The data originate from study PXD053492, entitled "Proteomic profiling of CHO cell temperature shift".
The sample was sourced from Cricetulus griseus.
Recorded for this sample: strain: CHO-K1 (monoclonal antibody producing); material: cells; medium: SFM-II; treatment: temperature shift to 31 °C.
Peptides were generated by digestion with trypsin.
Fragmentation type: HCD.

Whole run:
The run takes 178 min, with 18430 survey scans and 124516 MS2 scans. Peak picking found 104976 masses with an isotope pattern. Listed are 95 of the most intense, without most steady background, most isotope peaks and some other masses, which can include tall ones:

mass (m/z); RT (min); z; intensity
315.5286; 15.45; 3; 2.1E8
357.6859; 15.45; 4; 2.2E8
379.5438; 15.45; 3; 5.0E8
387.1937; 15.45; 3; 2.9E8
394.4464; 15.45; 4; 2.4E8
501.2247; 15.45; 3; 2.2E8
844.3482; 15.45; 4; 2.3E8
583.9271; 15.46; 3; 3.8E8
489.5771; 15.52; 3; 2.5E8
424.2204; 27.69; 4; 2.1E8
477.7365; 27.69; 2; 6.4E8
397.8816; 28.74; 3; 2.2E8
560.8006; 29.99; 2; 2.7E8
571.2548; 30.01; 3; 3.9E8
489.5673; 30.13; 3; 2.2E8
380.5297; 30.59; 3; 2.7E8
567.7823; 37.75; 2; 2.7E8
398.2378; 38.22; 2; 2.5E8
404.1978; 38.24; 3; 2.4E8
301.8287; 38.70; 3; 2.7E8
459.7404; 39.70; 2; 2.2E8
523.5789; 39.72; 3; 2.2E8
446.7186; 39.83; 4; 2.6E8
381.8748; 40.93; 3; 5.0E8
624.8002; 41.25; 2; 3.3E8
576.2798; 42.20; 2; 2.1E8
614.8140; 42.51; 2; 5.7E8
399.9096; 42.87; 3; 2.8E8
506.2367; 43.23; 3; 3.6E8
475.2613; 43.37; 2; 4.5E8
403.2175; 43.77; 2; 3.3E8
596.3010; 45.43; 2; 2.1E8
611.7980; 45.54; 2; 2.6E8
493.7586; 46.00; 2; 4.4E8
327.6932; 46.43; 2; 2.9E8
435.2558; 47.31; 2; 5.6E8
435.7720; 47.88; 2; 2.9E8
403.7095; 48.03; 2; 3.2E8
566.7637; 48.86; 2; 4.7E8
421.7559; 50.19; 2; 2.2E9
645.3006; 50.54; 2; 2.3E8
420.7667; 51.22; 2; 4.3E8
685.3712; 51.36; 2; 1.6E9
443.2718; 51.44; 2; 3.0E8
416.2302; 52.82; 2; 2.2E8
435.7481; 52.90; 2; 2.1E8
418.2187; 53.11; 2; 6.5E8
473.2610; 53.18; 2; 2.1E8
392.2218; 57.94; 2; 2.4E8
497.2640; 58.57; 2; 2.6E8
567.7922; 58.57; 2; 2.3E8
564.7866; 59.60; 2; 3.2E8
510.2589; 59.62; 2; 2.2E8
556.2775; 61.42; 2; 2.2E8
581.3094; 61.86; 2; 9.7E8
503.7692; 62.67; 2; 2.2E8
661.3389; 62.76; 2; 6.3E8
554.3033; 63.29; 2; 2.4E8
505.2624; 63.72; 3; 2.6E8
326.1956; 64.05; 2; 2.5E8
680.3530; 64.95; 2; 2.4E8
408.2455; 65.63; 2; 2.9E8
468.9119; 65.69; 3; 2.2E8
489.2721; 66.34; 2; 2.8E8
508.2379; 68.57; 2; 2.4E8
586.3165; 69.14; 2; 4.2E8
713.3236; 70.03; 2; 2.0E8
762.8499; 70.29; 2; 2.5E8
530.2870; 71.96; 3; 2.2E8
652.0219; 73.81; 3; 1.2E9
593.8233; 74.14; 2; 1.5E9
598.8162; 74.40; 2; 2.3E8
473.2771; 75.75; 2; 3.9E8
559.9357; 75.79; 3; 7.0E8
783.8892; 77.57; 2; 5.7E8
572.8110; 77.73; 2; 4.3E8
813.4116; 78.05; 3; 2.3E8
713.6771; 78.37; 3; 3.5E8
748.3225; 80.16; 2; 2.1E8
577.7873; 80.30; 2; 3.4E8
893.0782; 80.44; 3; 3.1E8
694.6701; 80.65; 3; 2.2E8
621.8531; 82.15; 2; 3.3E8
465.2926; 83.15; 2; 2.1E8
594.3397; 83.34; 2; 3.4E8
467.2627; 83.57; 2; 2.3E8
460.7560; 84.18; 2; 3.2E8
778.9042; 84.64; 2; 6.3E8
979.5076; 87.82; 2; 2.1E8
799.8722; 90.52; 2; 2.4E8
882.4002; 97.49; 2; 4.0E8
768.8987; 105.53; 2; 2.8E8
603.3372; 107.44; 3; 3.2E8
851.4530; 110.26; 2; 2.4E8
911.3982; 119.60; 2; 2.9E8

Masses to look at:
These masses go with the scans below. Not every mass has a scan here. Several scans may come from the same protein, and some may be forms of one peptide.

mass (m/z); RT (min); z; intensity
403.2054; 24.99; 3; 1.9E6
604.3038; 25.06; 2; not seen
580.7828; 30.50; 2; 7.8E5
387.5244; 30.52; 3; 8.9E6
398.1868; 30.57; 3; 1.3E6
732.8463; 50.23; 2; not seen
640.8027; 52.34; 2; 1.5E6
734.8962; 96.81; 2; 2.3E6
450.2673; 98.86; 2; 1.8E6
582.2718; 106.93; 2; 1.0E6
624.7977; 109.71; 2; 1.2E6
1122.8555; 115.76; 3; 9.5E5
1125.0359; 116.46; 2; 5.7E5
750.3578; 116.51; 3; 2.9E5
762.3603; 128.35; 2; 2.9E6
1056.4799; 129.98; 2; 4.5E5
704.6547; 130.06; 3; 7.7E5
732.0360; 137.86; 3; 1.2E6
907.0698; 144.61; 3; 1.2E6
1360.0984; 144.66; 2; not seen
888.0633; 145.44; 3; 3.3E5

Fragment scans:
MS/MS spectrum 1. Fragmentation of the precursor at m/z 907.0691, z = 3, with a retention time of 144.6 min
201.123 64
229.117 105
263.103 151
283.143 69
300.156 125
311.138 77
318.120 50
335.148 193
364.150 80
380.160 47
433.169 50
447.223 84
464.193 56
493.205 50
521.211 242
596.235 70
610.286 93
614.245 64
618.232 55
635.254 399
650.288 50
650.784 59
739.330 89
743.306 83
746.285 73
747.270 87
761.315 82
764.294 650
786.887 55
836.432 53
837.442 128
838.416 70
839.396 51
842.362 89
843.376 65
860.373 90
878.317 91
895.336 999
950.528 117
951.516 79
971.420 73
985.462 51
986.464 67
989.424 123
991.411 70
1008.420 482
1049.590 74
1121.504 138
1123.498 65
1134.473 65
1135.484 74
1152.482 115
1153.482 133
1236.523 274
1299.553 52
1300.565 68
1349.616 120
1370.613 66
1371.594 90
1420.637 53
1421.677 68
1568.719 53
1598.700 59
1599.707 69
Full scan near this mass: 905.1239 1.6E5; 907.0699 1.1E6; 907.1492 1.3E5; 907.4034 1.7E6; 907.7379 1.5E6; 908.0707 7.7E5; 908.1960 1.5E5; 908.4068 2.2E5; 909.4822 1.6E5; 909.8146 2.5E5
Best candidate: FDTSYFVEYFALDLLMENGEC[+57.0215]R
Confidence: high
Annotation:
m/z 335.148: y2
m/z 464.193: y3
m/z 521.211: y4
m/z 635.254: y5
m/z 764.294: y6
m/z 895.336: y7
m/z 1008.420: y8
m/z 1121.504: y9
m/z 1236.523: y10
m/z 1349.616: y11
m/z 1420.637: y12
m/z 263.103: b2
m/z 364.150: b3
m/z 614.245: b5
m/z 761.315: b6
m/z 860.373: b7
m/z 989.424: b8
m/z 1152.482: b9
m/z 1299.553: b10
m/z 1598.700: b13
m/z 318.120: y2-NH3
m/z 618.232: y5-NH3
m/z 746.285: y6-H2O
m/z 747.270: y6-NH3
m/z 878.317: y7-NH3
m/z 433.169: b4-H2O
m/z 596.235: b5-H2O
m/z 743.306: b6-H2O
m/z 842.362: b7-H2O
m/z 971.420: b8-H2O
m/z 1134.473: b9-H2O
m/z 201.123: internal-VE-CO
m/z 229.117: internal-VE
m/z 283.143: internal-YF-CO
m/z 300.156: internal-ALD
m/z 311.138: internal-YF
m/z 447.223: internal-FALD
m/z 1135.484: b9-H2O 13C
m/z 1153.482: b9 13C
m/z 1300.565: b10 13C
m/z 1599.707: b13 13C

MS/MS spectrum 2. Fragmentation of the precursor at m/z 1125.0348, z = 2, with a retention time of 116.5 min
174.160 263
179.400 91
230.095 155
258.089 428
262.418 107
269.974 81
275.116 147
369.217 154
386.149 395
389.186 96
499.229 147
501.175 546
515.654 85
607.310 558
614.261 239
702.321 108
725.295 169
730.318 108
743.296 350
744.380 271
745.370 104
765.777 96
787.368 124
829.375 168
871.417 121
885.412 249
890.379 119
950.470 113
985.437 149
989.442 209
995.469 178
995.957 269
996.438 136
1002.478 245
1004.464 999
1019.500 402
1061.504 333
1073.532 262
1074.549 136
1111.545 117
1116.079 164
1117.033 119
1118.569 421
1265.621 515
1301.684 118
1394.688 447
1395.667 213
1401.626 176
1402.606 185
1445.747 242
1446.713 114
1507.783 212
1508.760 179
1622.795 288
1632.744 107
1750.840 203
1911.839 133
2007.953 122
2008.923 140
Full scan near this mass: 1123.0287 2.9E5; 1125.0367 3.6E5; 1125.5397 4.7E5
Best candidate: AGLPC[+57.0215]QDLEFVQFHPTGIYG
Confidence: high
Annotation:
m/z 607.310: y6
m/z 744.380: y7
m/z 1019.500: y9
m/z 1118.569: y10
m/z 1265.621: y11
m/z 1394.688: y12
m/z 1507.783: y13
m/z 1622.795: y14
m/z 1750.840: y15
m/z 2007.953: y17
m/z 1004.464: y17++
m/z 499.229: b5
m/z 1002.478: y9-NH3
m/z 745.370: y13-H2O++
m/z 995.469: y17-H2O++
m/z 995.957: y17-NH3++
m/z 725.295: b7-NH3
m/z 369.217: internal-PTGI
m/z 386.149: internal-PC[+57.0215]Q
m/z 614.261: internal-PC[+57.0215]QDL

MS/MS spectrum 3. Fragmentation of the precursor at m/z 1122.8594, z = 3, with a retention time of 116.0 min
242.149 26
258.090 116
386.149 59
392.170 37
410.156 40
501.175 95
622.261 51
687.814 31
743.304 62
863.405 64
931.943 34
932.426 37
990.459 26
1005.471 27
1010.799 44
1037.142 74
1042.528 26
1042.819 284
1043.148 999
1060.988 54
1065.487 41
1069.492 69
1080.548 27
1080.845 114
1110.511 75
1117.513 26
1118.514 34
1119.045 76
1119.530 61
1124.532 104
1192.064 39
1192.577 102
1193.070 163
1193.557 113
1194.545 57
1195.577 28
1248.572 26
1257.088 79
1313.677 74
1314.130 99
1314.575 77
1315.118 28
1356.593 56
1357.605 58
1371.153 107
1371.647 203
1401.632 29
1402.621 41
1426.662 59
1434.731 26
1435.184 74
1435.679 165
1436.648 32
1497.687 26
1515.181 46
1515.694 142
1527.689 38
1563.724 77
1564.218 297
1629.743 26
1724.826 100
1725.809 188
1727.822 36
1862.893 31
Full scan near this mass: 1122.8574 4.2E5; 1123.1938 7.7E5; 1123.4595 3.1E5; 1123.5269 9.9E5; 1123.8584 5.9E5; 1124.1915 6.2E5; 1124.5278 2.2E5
Best candidate: AGLPC[+57.0215]QDLEFVQFHPTGIYGAGC[+57.0215]LITEGC[+57.0215]R
Confidence: fairly high
Annotation:
m/z 392.170: y3
m/z 622.261: y5
m/z 1065.487: y9
m/z 1193.557: y11
m/z 1356.593: y12
m/z 1724.826: y16
m/z 1118.514: y20++
m/z 1192.064: y21++
m/z 242.149: b3
m/z 990.459: y8-H2O
m/z 1357.605: y12 13C

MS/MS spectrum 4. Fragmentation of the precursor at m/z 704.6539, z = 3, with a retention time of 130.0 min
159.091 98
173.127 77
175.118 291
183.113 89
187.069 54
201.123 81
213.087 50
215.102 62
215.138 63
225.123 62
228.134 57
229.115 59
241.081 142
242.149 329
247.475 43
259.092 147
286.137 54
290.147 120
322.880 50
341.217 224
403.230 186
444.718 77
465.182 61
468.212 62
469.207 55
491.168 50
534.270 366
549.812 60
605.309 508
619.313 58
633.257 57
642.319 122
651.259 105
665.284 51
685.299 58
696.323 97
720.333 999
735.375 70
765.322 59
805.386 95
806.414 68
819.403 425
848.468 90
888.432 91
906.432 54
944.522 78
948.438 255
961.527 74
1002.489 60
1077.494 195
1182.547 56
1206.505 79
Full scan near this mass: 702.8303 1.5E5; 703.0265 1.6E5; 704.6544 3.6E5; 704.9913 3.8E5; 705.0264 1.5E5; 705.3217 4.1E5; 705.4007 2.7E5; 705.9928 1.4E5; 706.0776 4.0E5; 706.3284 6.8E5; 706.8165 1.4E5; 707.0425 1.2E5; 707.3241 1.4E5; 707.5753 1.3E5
Best candidate: IQVWDYTEEEVDAMLDR
Confidence: high
Annotation:
m/z 175.118: y1
m/z 290.147: y2
m/z 403.230: y3
m/z 534.270: y4
m/z 605.309: y5
m/z 720.333: y6
m/z 819.403: y7
m/z 948.438: y8
m/z 1077.494: y9
m/z 242.149: b2
m/z 341.217: b3
m/z 642.319: b5
m/z 805.386: b6
m/z 906.432: b7
m/z 225.123: b2-NH3
m/z 888.432: b7-H2O
m/z 187.069: internal-DA
m/z 215.102: internal-VD
m/z 228.134: internal-QV
m/z 241.081: internal-EE-H2O
m/z 259.092: internal-EE
m/z 286.137: internal-VDA
m/z 159.091: Imm-W

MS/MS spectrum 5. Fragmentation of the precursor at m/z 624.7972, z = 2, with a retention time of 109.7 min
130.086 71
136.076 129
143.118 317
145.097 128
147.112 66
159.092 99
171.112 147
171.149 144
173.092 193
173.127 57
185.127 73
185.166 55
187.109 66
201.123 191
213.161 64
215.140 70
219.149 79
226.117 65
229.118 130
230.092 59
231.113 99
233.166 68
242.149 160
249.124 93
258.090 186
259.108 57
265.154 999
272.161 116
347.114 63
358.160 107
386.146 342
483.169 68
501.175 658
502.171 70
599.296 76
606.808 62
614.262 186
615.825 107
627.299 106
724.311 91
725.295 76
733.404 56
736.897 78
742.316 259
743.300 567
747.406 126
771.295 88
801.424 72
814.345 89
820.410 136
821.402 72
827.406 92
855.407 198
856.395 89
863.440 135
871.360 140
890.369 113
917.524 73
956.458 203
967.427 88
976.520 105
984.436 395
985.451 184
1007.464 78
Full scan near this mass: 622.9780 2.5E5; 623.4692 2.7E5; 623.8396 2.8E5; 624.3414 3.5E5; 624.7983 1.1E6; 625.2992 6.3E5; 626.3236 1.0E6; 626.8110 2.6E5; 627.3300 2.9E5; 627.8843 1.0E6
Best candidate: AGLPC[+57.0215]QDLEFV
Confidence: high
Annotation:
m/z 265.154: y2
m/z 1007.464: y8
m/z 242.149: b3
m/z 627.299: b6
m/z 742.316: b7
m/z 855.407: b8
m/z 984.436: b9
m/z 724.311: b7-H2O
m/z 725.295: b7-NH3
m/z 967.427: b9-NH3
m/z 599.296: a6
m/z 827.406: a8
m/z 358.160: internal-DLE
m/z 386.146: internal-PC[+57.0215]Q
m/z 501.175: internal-PC[+57.0215]QD
m/z 614.262: internal-PC[+57.0215]QDL
m/z 743.300: internal-PC[+57.0215]QDLE

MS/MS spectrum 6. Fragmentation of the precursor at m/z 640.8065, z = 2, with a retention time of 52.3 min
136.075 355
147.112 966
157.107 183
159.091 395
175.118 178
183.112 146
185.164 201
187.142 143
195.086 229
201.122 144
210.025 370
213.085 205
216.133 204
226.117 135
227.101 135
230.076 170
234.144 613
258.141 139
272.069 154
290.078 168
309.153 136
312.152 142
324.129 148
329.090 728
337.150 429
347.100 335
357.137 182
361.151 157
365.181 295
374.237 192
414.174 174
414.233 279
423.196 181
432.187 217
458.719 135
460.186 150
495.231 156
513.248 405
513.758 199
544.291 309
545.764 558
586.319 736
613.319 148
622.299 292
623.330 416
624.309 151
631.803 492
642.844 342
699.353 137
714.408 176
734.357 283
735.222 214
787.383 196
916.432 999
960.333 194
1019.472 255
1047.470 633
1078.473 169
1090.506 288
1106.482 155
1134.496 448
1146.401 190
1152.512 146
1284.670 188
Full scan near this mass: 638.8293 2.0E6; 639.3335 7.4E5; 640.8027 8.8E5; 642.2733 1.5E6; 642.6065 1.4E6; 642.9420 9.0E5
Best candidate: RPPWSYEMSK
Confidence: fairly high
Annotation:
m/z 147.112: y1
m/z 234.144: y2
m/z 365.181: y3
m/z 787.383: b6
m/z 916.432: b7
m/z 458.719: b7++
m/z 1047.470: b8
m/z 1134.496: b9
m/z 216.133: y2-H2O
m/z 1106.482: y9-H2O
m/z 1019.472: a8
m/z 631.803: precursor-H2O++
m/z 136.075: Imm-Y
m/z 159.091: Imm-W

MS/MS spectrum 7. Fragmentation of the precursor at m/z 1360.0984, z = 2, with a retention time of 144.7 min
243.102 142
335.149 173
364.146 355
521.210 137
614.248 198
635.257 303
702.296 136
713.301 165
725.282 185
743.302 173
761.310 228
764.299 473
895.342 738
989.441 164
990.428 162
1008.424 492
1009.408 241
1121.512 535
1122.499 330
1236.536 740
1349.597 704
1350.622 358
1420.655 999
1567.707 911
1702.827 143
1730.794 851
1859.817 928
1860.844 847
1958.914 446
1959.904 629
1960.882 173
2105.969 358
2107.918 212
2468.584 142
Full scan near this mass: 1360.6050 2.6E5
The same neutral mass as scan 1, in a different charge state and at about the same time. Recurring here: that scan's y5, y6, y7, y8, y9, y10, y11 and y12.
Best candidate: FDTSYFVEYFALDLLMENGEC[+57.0215]R
Confidence: high
Annotation:
m/z 335.149: y2
m/z 521.210: y4
m/z 635.257: y5
m/z 764.299: y6
m/z 895.342: y7
m/z 1008.424: y8
m/z 1121.512: y9
m/z 1236.536: y10
m/z 1349.597: y11
m/z 1420.655: y12
m/z 1567.707: y13
m/z 1730.794: y14
m/z 1859.817: y15
m/z 1958.914: y16
m/z 2105.969: y17
m/z 364.146: b3
m/z 614.248: b5
m/z 761.310: b6
m/z 989.441: b8
m/z 990.428: y8-H2O
m/z 743.302: b6-H2O
m/z 1959.904: y16 13C

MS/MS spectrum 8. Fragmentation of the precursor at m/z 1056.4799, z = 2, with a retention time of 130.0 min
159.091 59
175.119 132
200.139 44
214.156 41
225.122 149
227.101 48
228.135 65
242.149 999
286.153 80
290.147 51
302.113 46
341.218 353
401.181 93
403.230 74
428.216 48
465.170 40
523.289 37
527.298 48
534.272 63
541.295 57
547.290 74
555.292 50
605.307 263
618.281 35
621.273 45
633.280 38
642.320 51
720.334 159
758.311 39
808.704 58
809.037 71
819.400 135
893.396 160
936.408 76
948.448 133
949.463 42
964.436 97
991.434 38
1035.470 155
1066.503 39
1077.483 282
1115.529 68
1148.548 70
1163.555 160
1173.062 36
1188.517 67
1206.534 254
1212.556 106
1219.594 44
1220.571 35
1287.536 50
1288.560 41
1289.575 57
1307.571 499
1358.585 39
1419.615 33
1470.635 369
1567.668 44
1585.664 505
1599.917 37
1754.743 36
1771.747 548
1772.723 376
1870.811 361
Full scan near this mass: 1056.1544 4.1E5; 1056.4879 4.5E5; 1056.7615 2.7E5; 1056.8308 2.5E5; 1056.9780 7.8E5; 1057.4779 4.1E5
The same neutral mass as scan 4, at another charge and at about the same time. Shared peaks include that scan's y2, y3, y4, y5, y6, y7, y8 and y9.
Best candidate: IQVWDYTEEEVDAMLDR
Confidence: high
Annotation:
m/z 175.119: y1
m/z 290.147: y2
m/z 403.230: y3
m/z 534.272: y4
m/z 605.307: y5
m/z 720.334: y6
m/z 819.400: y7
m/z 948.448: y8
m/z 1077.483: y9
m/z 1206.534: y10
m/z 1307.571: y11
m/z 1470.635: y12
m/z 1585.664: y13
m/z 1771.747: y14
m/z 1870.811: y15
m/z 242.149: b2
m/z 341.218: b3
m/z 527.298: b4
m/z 642.320: b5
m/z 1035.470: b8
m/z 1188.517: y10-H2O
m/z 1289.575: y11-H2O
m/z 1567.668: y13-H2O
m/z 1754.743: y14-NH3
m/z 991.434: y16-NH3++
m/z 225.122: b2-NH3
m/z 214.156: a2
m/z 200.139: internal-QV-CO
m/z 228.135: internal-QV
m/z 286.153: internal-VW
m/z 302.113: internal-WD
m/z 401.181: internal-VWD
m/z 159.091: Imm-W

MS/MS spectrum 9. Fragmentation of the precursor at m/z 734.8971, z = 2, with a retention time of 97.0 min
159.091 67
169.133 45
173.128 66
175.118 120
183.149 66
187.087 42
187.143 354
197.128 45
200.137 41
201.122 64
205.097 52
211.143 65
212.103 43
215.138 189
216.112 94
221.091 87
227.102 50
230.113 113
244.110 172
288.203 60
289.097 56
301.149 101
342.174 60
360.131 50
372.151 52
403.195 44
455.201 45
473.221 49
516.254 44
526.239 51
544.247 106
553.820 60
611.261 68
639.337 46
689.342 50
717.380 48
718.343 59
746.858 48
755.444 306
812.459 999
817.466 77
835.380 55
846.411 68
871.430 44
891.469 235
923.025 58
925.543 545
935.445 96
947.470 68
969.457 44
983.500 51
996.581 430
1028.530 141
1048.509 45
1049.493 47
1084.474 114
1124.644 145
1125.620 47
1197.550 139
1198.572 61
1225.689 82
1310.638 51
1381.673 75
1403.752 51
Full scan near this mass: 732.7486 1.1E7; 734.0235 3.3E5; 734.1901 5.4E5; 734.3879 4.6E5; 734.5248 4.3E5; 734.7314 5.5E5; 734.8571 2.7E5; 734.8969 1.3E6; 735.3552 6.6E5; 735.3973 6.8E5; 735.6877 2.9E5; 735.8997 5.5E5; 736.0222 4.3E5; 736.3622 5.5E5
Best candidate: GWTQALGPEQLLR
Confidence: high
Annotation:
m/z 175.118: y1
m/z 288.203: y2
m/z 755.444: y6
m/z 812.459: y7
m/z 925.543: y8
m/z 996.581: y9
m/z 1124.644: y10
m/z 1225.689: y11
m/z 244.110: b2
m/z 473.221: b4
m/z 544.247: b5
m/z 553.820: y10-H2O++
m/z 455.201: b4-H2O
m/z 526.239: b5-H2O
m/z 639.337: b6-H2O
m/z 216.112: a2
m/z 516.254: a5
m/z 212.103: internal-TQ-H2O
m/z 227.102: internal-PE
m/z 230.113: internal-TQ
m/z 301.149: internal-TQA
m/z 159.091: Imm-W

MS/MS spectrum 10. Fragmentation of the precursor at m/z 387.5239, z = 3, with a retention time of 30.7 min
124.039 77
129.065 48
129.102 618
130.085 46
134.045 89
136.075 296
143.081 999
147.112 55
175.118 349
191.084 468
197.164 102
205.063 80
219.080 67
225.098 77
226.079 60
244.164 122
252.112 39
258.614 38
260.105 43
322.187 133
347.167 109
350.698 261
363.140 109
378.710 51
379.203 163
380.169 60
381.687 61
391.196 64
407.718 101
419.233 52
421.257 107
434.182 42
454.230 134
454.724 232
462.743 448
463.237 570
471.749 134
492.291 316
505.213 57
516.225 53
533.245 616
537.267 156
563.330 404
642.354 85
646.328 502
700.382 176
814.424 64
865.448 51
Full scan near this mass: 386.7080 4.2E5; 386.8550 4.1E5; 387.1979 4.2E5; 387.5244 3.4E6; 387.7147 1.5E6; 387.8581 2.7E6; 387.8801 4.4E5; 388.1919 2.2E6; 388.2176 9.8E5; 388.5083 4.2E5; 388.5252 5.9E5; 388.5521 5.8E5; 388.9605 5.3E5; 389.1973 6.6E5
Best candidate: SMQNHAAVFR
Confidence: high
Annotation:
m/z 175.118: y1
m/z 322.187: y2
m/z 421.257: y3
m/z 492.291: y4
m/z 563.330: y5
m/z 700.382: y6
m/z 350.698: y6++
m/z 814.424: y7
m/z 407.718: y7++
m/z 471.749: y8++
m/z 537.267: y9++
m/z 219.080: b2
m/z 463.237: y8-NH3++
m/z 191.084: a2
m/z 380.169: internal-QNH

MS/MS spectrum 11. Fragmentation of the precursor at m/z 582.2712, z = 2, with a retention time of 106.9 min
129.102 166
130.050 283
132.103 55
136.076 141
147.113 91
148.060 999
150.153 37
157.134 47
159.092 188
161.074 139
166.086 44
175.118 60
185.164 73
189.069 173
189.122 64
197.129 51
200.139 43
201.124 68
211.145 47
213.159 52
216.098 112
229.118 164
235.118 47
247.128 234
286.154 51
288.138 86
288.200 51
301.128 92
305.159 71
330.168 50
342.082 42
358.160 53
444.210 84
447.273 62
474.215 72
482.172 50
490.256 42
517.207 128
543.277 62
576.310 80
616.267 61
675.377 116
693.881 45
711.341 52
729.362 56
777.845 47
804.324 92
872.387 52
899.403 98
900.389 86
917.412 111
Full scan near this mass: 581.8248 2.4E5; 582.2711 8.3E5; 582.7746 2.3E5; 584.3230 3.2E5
Best candidate: GMVWNTDLVE
Confidence: high
Annotation:
m/z 148.060: y1
m/z 247.128: y2
m/z 189.069: b2
m/z 288.138: b3
m/z 474.215: b4
m/z 804.324: b7
m/z 917.412: b8
m/z 130.050: y1-H2O
m/z 229.118: y2-H2O
m/z 899.403: b8-H2O
m/z 900.389: b8-NH3
m/z 161.074: a2
m/z 185.164: internal-LV-CO
m/z 213.159: internal-LV
m/z 216.098: internal-NT
m/z 286.154: internal-VW
m/z 301.128: internal-WN
m/z 330.168: internal-TDL
m/z 444.210: internal-NTDL
m/z 159.092: Imm-W

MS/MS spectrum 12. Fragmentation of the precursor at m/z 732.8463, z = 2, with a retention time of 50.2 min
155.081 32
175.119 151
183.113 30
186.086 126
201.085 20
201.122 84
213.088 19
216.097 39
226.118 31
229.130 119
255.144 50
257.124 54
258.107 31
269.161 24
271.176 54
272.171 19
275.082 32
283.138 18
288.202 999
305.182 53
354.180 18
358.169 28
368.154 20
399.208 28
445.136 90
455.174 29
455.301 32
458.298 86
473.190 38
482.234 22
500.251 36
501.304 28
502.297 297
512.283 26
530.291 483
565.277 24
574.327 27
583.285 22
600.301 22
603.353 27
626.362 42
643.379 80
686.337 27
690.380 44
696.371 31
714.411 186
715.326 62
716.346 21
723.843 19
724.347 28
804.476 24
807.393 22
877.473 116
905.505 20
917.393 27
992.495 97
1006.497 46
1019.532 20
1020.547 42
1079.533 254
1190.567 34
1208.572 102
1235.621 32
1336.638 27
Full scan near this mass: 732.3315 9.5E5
Best candidate: GAGAESDYALPQGTK
Confidence: high
Annotation:
m/z 305.182: y3
m/z 530.291: y5
m/z 643.379: y6
m/z 714.411: y7
m/z 877.473: y8
m/z 992.495: y9
m/z 1079.533: y10
m/z 1208.572: y11
m/z 1336.638: y13
m/z 186.086: b3
m/z 257.124: b4
m/z 473.190: b6
m/z 512.283: y5-H2O
m/z 1190.567: y11-H2O
m/z 368.154: b5-H2O
m/z 917.393: b10-H2O
m/z 229.130: a4
m/z 723.843: precursor-H2O++
m/z 724.347: precursor-NH3++
m/z 258.107: internal-GAE
m/z 283.138: internal-PQG

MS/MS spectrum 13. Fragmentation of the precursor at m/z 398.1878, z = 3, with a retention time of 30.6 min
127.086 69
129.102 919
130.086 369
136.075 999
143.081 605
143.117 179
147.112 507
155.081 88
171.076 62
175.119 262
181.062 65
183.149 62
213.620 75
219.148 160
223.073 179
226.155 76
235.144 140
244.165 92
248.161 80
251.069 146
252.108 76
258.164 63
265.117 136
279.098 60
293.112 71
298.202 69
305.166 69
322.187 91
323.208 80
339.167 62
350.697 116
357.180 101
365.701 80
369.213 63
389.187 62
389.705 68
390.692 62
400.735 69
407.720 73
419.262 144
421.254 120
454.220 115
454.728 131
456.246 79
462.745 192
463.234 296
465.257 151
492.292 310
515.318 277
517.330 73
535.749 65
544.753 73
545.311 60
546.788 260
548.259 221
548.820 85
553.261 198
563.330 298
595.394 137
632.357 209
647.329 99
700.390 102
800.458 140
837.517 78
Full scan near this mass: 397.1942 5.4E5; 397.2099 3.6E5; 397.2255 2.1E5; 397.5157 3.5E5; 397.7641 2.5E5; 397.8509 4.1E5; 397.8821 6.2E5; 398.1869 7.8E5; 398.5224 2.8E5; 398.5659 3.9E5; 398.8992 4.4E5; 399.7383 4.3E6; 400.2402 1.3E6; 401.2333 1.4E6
Relative to scan 10, the neutral mass is about 31.99 Da heavier. The peaks in common include scan 10's y1, y2, y3, y4, y5, y6, y6++ and y7++. Moved by the same mass, divided by the ion's charge: scan 10's b2 to 251.069, y9++ to 553.261.
Best candidate: SM[+31.9898]QNHAAVFR
Confidence: fairly high
Annotation:
m/z 175.119: y1
m/z 322.187: y2
m/z 421.254: y3
m/z 492.292: y4
m/z 563.330: y5
m/z 700.390: y6
m/z 350.697: y6++
m/z 407.720: y7++
m/z 553.261: y9++
m/z 251.069: b2
m/z 463.234: y8-NH3++
m/z 544.753: y9-NH3++
m/z 223.073: a2

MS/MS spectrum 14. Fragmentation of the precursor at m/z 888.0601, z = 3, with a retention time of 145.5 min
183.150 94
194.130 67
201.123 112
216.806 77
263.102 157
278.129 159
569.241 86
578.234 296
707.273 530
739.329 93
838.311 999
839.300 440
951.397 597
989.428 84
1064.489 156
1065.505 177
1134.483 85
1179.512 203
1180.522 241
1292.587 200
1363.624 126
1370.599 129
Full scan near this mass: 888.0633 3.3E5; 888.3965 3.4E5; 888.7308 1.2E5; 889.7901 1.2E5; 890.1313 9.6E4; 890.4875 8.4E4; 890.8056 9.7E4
Relative to scan 7, this peptide measures about 57.02 Da lighter. Recurring here: that scan's b8. Moved by the same mass: that scan's y2 to 278.129, y5 to 578.234, y6 to 707.273, y7 to 838.311, y8 to 951.397.
Best candidate: FDTSYFVEYFALDLLMENGECR
Confidence: high
Annotation:
m/z 278.129: y2
m/z 578.234: y5
m/z 707.273: y6
m/z 838.311: y7
m/z 951.397: y8
m/z 1064.489: y9
m/z 1179.512: y10
m/z 1292.587: y11
m/z 1363.624: y12
m/z 263.102: b2
m/z 989.428: b8
m/z 1370.599: b11
m/z 1134.483: b9-H2O
m/z 1180.522: y10 13C

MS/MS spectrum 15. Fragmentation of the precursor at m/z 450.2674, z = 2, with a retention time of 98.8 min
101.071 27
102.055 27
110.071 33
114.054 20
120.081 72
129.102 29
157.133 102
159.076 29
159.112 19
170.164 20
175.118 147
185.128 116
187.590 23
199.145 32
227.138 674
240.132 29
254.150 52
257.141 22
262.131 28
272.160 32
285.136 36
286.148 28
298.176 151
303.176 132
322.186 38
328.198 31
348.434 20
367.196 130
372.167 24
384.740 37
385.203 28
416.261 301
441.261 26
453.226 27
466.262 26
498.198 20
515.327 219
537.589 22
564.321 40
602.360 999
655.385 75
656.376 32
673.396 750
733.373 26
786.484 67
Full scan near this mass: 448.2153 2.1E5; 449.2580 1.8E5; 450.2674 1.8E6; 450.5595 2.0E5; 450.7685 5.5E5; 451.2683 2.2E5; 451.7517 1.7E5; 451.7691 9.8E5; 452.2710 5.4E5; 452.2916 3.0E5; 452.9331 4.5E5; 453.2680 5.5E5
Best candidate: [+42.0106]-ALAADKLR
Confidence: fairly high
Annotation:
m/z 175.118: y1
m/z 602.360: y5
m/z 673.396: y6
m/z 786.484: y7
m/z 114.054: b1
m/z 227.138: b2
m/z 298.176: b3
m/z 655.385: y6-H2O
m/z 656.376: y6-NH3
m/z 328.198: y6-H2O++
m/z 384.740: y7-H2O++
m/z 199.145: a2
m/z 441.261: precursor-H2O++
m/z 157.133: internal-LA-CO
m/z 185.128: internal-LA

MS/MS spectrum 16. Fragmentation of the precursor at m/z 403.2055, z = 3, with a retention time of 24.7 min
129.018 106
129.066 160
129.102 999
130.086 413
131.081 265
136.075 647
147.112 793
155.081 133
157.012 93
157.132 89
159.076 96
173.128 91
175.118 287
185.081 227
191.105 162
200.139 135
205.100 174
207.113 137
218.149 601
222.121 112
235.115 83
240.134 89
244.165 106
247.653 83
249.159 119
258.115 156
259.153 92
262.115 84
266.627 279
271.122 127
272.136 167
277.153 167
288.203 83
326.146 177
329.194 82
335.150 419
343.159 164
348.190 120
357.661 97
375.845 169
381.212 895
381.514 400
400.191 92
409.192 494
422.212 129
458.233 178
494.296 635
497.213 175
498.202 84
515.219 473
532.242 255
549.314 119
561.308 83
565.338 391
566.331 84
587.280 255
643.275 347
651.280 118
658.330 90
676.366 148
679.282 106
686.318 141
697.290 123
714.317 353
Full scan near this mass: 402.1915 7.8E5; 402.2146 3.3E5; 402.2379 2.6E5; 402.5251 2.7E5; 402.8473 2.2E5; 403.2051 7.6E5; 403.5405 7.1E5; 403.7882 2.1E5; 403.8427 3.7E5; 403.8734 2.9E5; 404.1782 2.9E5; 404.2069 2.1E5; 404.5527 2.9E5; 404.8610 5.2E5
Best candidate: GGREDQALYAK
Confidence: high
Annotation:
m/z 147.112: y1
m/z 218.149: y2
m/z 381.212: y3
m/z 494.296: y4
m/z 247.653: y4++
m/z 565.338: y5
m/z 400.191: b4
m/z 515.219: b5
m/z 258.115: b5++
m/z 643.275: b6
m/z 714.317: b7
m/z 357.661: b7++
m/z 129.102: y1-H2O
m/z 130.086: y1-NH3
m/z 200.139: y2-H2O
m/z 676.366: y6-NH3
m/z 497.213: b5-H2O
m/z 498.202: b5-NH3
m/z 697.290: b7-NH3
m/z 686.318: a7
m/z 249.159: internal-LY-CO
m/z 277.153: internal-LY
m/z 348.190: internal-ALY
m/z 136.075: Imm-Y

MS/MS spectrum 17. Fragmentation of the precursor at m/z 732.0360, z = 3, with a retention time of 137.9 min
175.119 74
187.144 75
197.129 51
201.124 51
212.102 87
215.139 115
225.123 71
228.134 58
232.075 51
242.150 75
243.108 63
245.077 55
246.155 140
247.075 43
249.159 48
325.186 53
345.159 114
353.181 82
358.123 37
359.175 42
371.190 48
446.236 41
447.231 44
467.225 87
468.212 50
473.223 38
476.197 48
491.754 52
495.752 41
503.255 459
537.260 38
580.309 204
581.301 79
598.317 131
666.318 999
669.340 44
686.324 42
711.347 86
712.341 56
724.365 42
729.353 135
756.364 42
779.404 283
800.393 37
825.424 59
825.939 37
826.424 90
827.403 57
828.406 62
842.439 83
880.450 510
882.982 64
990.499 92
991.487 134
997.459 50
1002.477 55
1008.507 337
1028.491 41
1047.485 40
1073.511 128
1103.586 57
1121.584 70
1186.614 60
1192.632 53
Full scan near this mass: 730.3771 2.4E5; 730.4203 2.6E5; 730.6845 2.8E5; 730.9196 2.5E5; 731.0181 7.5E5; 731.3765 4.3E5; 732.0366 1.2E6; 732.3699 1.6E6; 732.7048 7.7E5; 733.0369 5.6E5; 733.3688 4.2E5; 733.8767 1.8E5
Best candidate: ELQNLMLC[+57.0215]ALQTIYGAEAR
Confidence: high
Annotation:
m/z 175.119: y1
m/z 246.155: y2
m/z 446.236: y4
m/z 503.255: y5
m/z 666.318: y6
m/z 779.404: y7
m/z 880.450: y8
m/z 1008.507: y9
m/z 1121.584: y10
m/z 1192.632: y11
m/z 371.190: b3
m/z 598.317: b5
m/z 729.353: b6
m/z 842.439: b7
m/z 1002.477: b8
m/z 1073.511: b9
m/z 990.499: y9-H2O
m/z 991.487: y9-NH3
m/z 495.752: y9-H2O++
m/z 1103.586: y10-H2O
m/z 724.365: y13-H2O++
m/z 225.123: b2-H2O
m/z 353.181: b3-H2O
m/z 467.225: b4-H2O
m/z 468.212: b4-NH3
m/z 580.309: b5-H2O
m/z 581.301: b5-NH3
m/z 711.347: b6-H2O
m/z 712.341: b6-NH3
m/z 825.424: b7-NH3
m/z 215.139: a2
m/z 228.134: internal-NL
m/z 232.075: internal-C[+57.0215]A
m/z 242.150: internal-LQ
m/z 243.108: internal-QN
m/z 345.159: internal-LC[+57.0215]A
m/z 359.175: internal-NLM
m/z 476.197: internal-MLC[+57.0215]A

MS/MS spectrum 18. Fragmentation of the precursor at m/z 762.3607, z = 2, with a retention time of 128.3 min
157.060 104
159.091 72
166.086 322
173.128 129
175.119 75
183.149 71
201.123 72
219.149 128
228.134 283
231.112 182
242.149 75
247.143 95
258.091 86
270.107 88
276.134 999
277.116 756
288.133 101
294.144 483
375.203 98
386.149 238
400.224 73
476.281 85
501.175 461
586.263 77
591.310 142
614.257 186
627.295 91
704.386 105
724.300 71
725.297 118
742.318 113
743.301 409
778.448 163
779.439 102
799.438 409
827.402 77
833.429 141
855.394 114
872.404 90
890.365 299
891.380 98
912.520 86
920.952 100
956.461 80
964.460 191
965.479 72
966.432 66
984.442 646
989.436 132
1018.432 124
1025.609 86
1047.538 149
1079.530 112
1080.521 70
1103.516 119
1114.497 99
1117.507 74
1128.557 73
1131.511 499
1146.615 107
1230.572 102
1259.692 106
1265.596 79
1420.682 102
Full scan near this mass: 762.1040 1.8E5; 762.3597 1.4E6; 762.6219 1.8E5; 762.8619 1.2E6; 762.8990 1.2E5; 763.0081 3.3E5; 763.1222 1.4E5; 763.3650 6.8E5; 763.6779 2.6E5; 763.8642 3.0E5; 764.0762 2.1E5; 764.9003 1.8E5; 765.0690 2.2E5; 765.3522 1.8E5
Compared with scan 5, the neutral mass is about 275.13 Da heavier. The peaks in common include that scan's b3, b6, b7, b8 and b9.
Best candidate: AGLPC[+57.0215]QDLEFVQF
Confidence: high
Annotation:
m/z 166.086: y1
m/z 294.144: y2
m/z 242.149: b3
m/z 627.295: b6
m/z 742.318: b7
m/z 855.394: b8
m/z 984.442: b9
m/z 1131.511: b10
m/z 1230.572: b11
m/z 276.134: y2-H2O
m/z 277.116: y2-NH3
m/z 375.203: y3-H2O
m/z 724.300: b7-H2O
m/z 725.297: b7-NH3
m/z 966.432: b9-H2O
m/z 827.402: a8
m/z 1103.516: a10
m/z 386.149: internal-PC[+57.0215]Q
m/z 501.175: internal-PC[+57.0215]QD
m/z 614.257: internal-PC[+57.0215]QDL
m/z 743.301: internal-PC[+57.0215]QDLE

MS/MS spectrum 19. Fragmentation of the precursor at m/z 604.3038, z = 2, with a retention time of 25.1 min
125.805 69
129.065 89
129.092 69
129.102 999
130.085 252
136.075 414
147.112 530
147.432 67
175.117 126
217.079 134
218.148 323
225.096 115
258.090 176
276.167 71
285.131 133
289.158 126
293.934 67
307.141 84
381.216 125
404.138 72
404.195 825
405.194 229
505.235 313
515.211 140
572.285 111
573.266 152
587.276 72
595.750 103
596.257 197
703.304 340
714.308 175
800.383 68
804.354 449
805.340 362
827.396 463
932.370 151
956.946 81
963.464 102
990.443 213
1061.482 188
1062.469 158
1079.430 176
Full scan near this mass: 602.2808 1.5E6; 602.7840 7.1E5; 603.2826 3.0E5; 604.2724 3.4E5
Same neutral mass as scan 16, at another charge and at about the same time. Shared peaks include that scan's b5, b7, y1, y2 and y3.
Best candidate: GGREDQALYAK
Confidence: high
Annotation:
m/z 147.112: y1
m/z 218.148: y2
m/z 381.216: y3
m/z 515.211: b5
m/z 714.308: b7
m/z 827.396: b8
m/z 990.443: b9
m/z 1061.482: b10
m/z 129.102: y1-H2O
m/z 130.085: y1-NH3
m/z 405.194: b8-H2O++
m/z 136.075: Imm-Y

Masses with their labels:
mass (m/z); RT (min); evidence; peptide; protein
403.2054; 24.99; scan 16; GGREDQALYAK; Dnph1
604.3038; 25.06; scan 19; GGREDQALYAK; Dnph1
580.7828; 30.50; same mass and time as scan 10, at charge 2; SMQNHAAVFR; Sdha
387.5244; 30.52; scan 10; SMQNHAAVFR; Sdha
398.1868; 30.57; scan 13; SM[+31.9898]QNHAAVFR; Sdha
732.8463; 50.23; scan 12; GAGAESDYALPQGTK; Gins3
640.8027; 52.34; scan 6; RPPWSYEMSK; Gnl1
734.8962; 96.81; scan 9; GWTQALGPEQLLR; Gnl1
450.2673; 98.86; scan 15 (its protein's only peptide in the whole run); [+42.0106]-ALAADKLR; Cndp1 (rests on one peptide)
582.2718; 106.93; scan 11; GMVWNTDLVE; Sdha
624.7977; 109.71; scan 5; AGLPC[+57.0215]QDLEFV; Sdha
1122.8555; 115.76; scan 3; AGLPC[+57.0215]QDLEFVQFHPTGIYGAGC[+57.0215]LITEGC[+57.0215]R; Sdha
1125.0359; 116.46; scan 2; AGLPC[+57.0215]QDLEFVQFHPTGIYG; Sdha
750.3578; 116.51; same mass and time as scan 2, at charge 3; AGLPC[+57.0215]QDLEFVQFHPTGIYG; Sdha
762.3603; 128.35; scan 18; AGLPC[+57.0215]QDLEFVQF; Sdha
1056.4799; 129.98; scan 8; IQVWDYTEEEVDAMLDR; Dnph1
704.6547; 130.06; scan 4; IQVWDYTEEEVDAMLDR; Dnph1
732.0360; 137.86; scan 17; ELQNLMLC[+57.0215]ALQTIYGAEAR; Sdha
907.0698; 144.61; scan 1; FDTSYFVEYFALDLLMENGEC[+57.0215]R; Sdha
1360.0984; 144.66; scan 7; FDTSYFVEYFALDLLMENGEC[+57.0215]R; Sdha
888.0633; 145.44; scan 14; FDTSYFVEYFALDLLMENGECR; Sdha

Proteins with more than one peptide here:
- Scans 1, 2, 3, 5, 7, 10, 11, 13, 14, 17 and 18: 8 peptides of Succinate dehydrogenase [ubiquinone] flavoprotein subunit, mitochondrial (Sdha, A0A3L7I877). These scans cover residues 211-232, 283-312, 518-527, 555-564 and 567-585 of its 664 residues.
- Scans 4, 8, 16 and 19: 2 peptides of 2'-deoxynucleoside 5'-phosphate N-hydrolase 1 (Dnph1, G3HYT5). These scans cover residues 20-30 and 129-145 of its 163 residues.
- Scans 6 and 9: 2 peptides of Guanine nucleotide-binding protein-like 1 (Gnl1, A0A8C2LI75). These scans cover residues 132-141 and 280-292 of its 608 residues.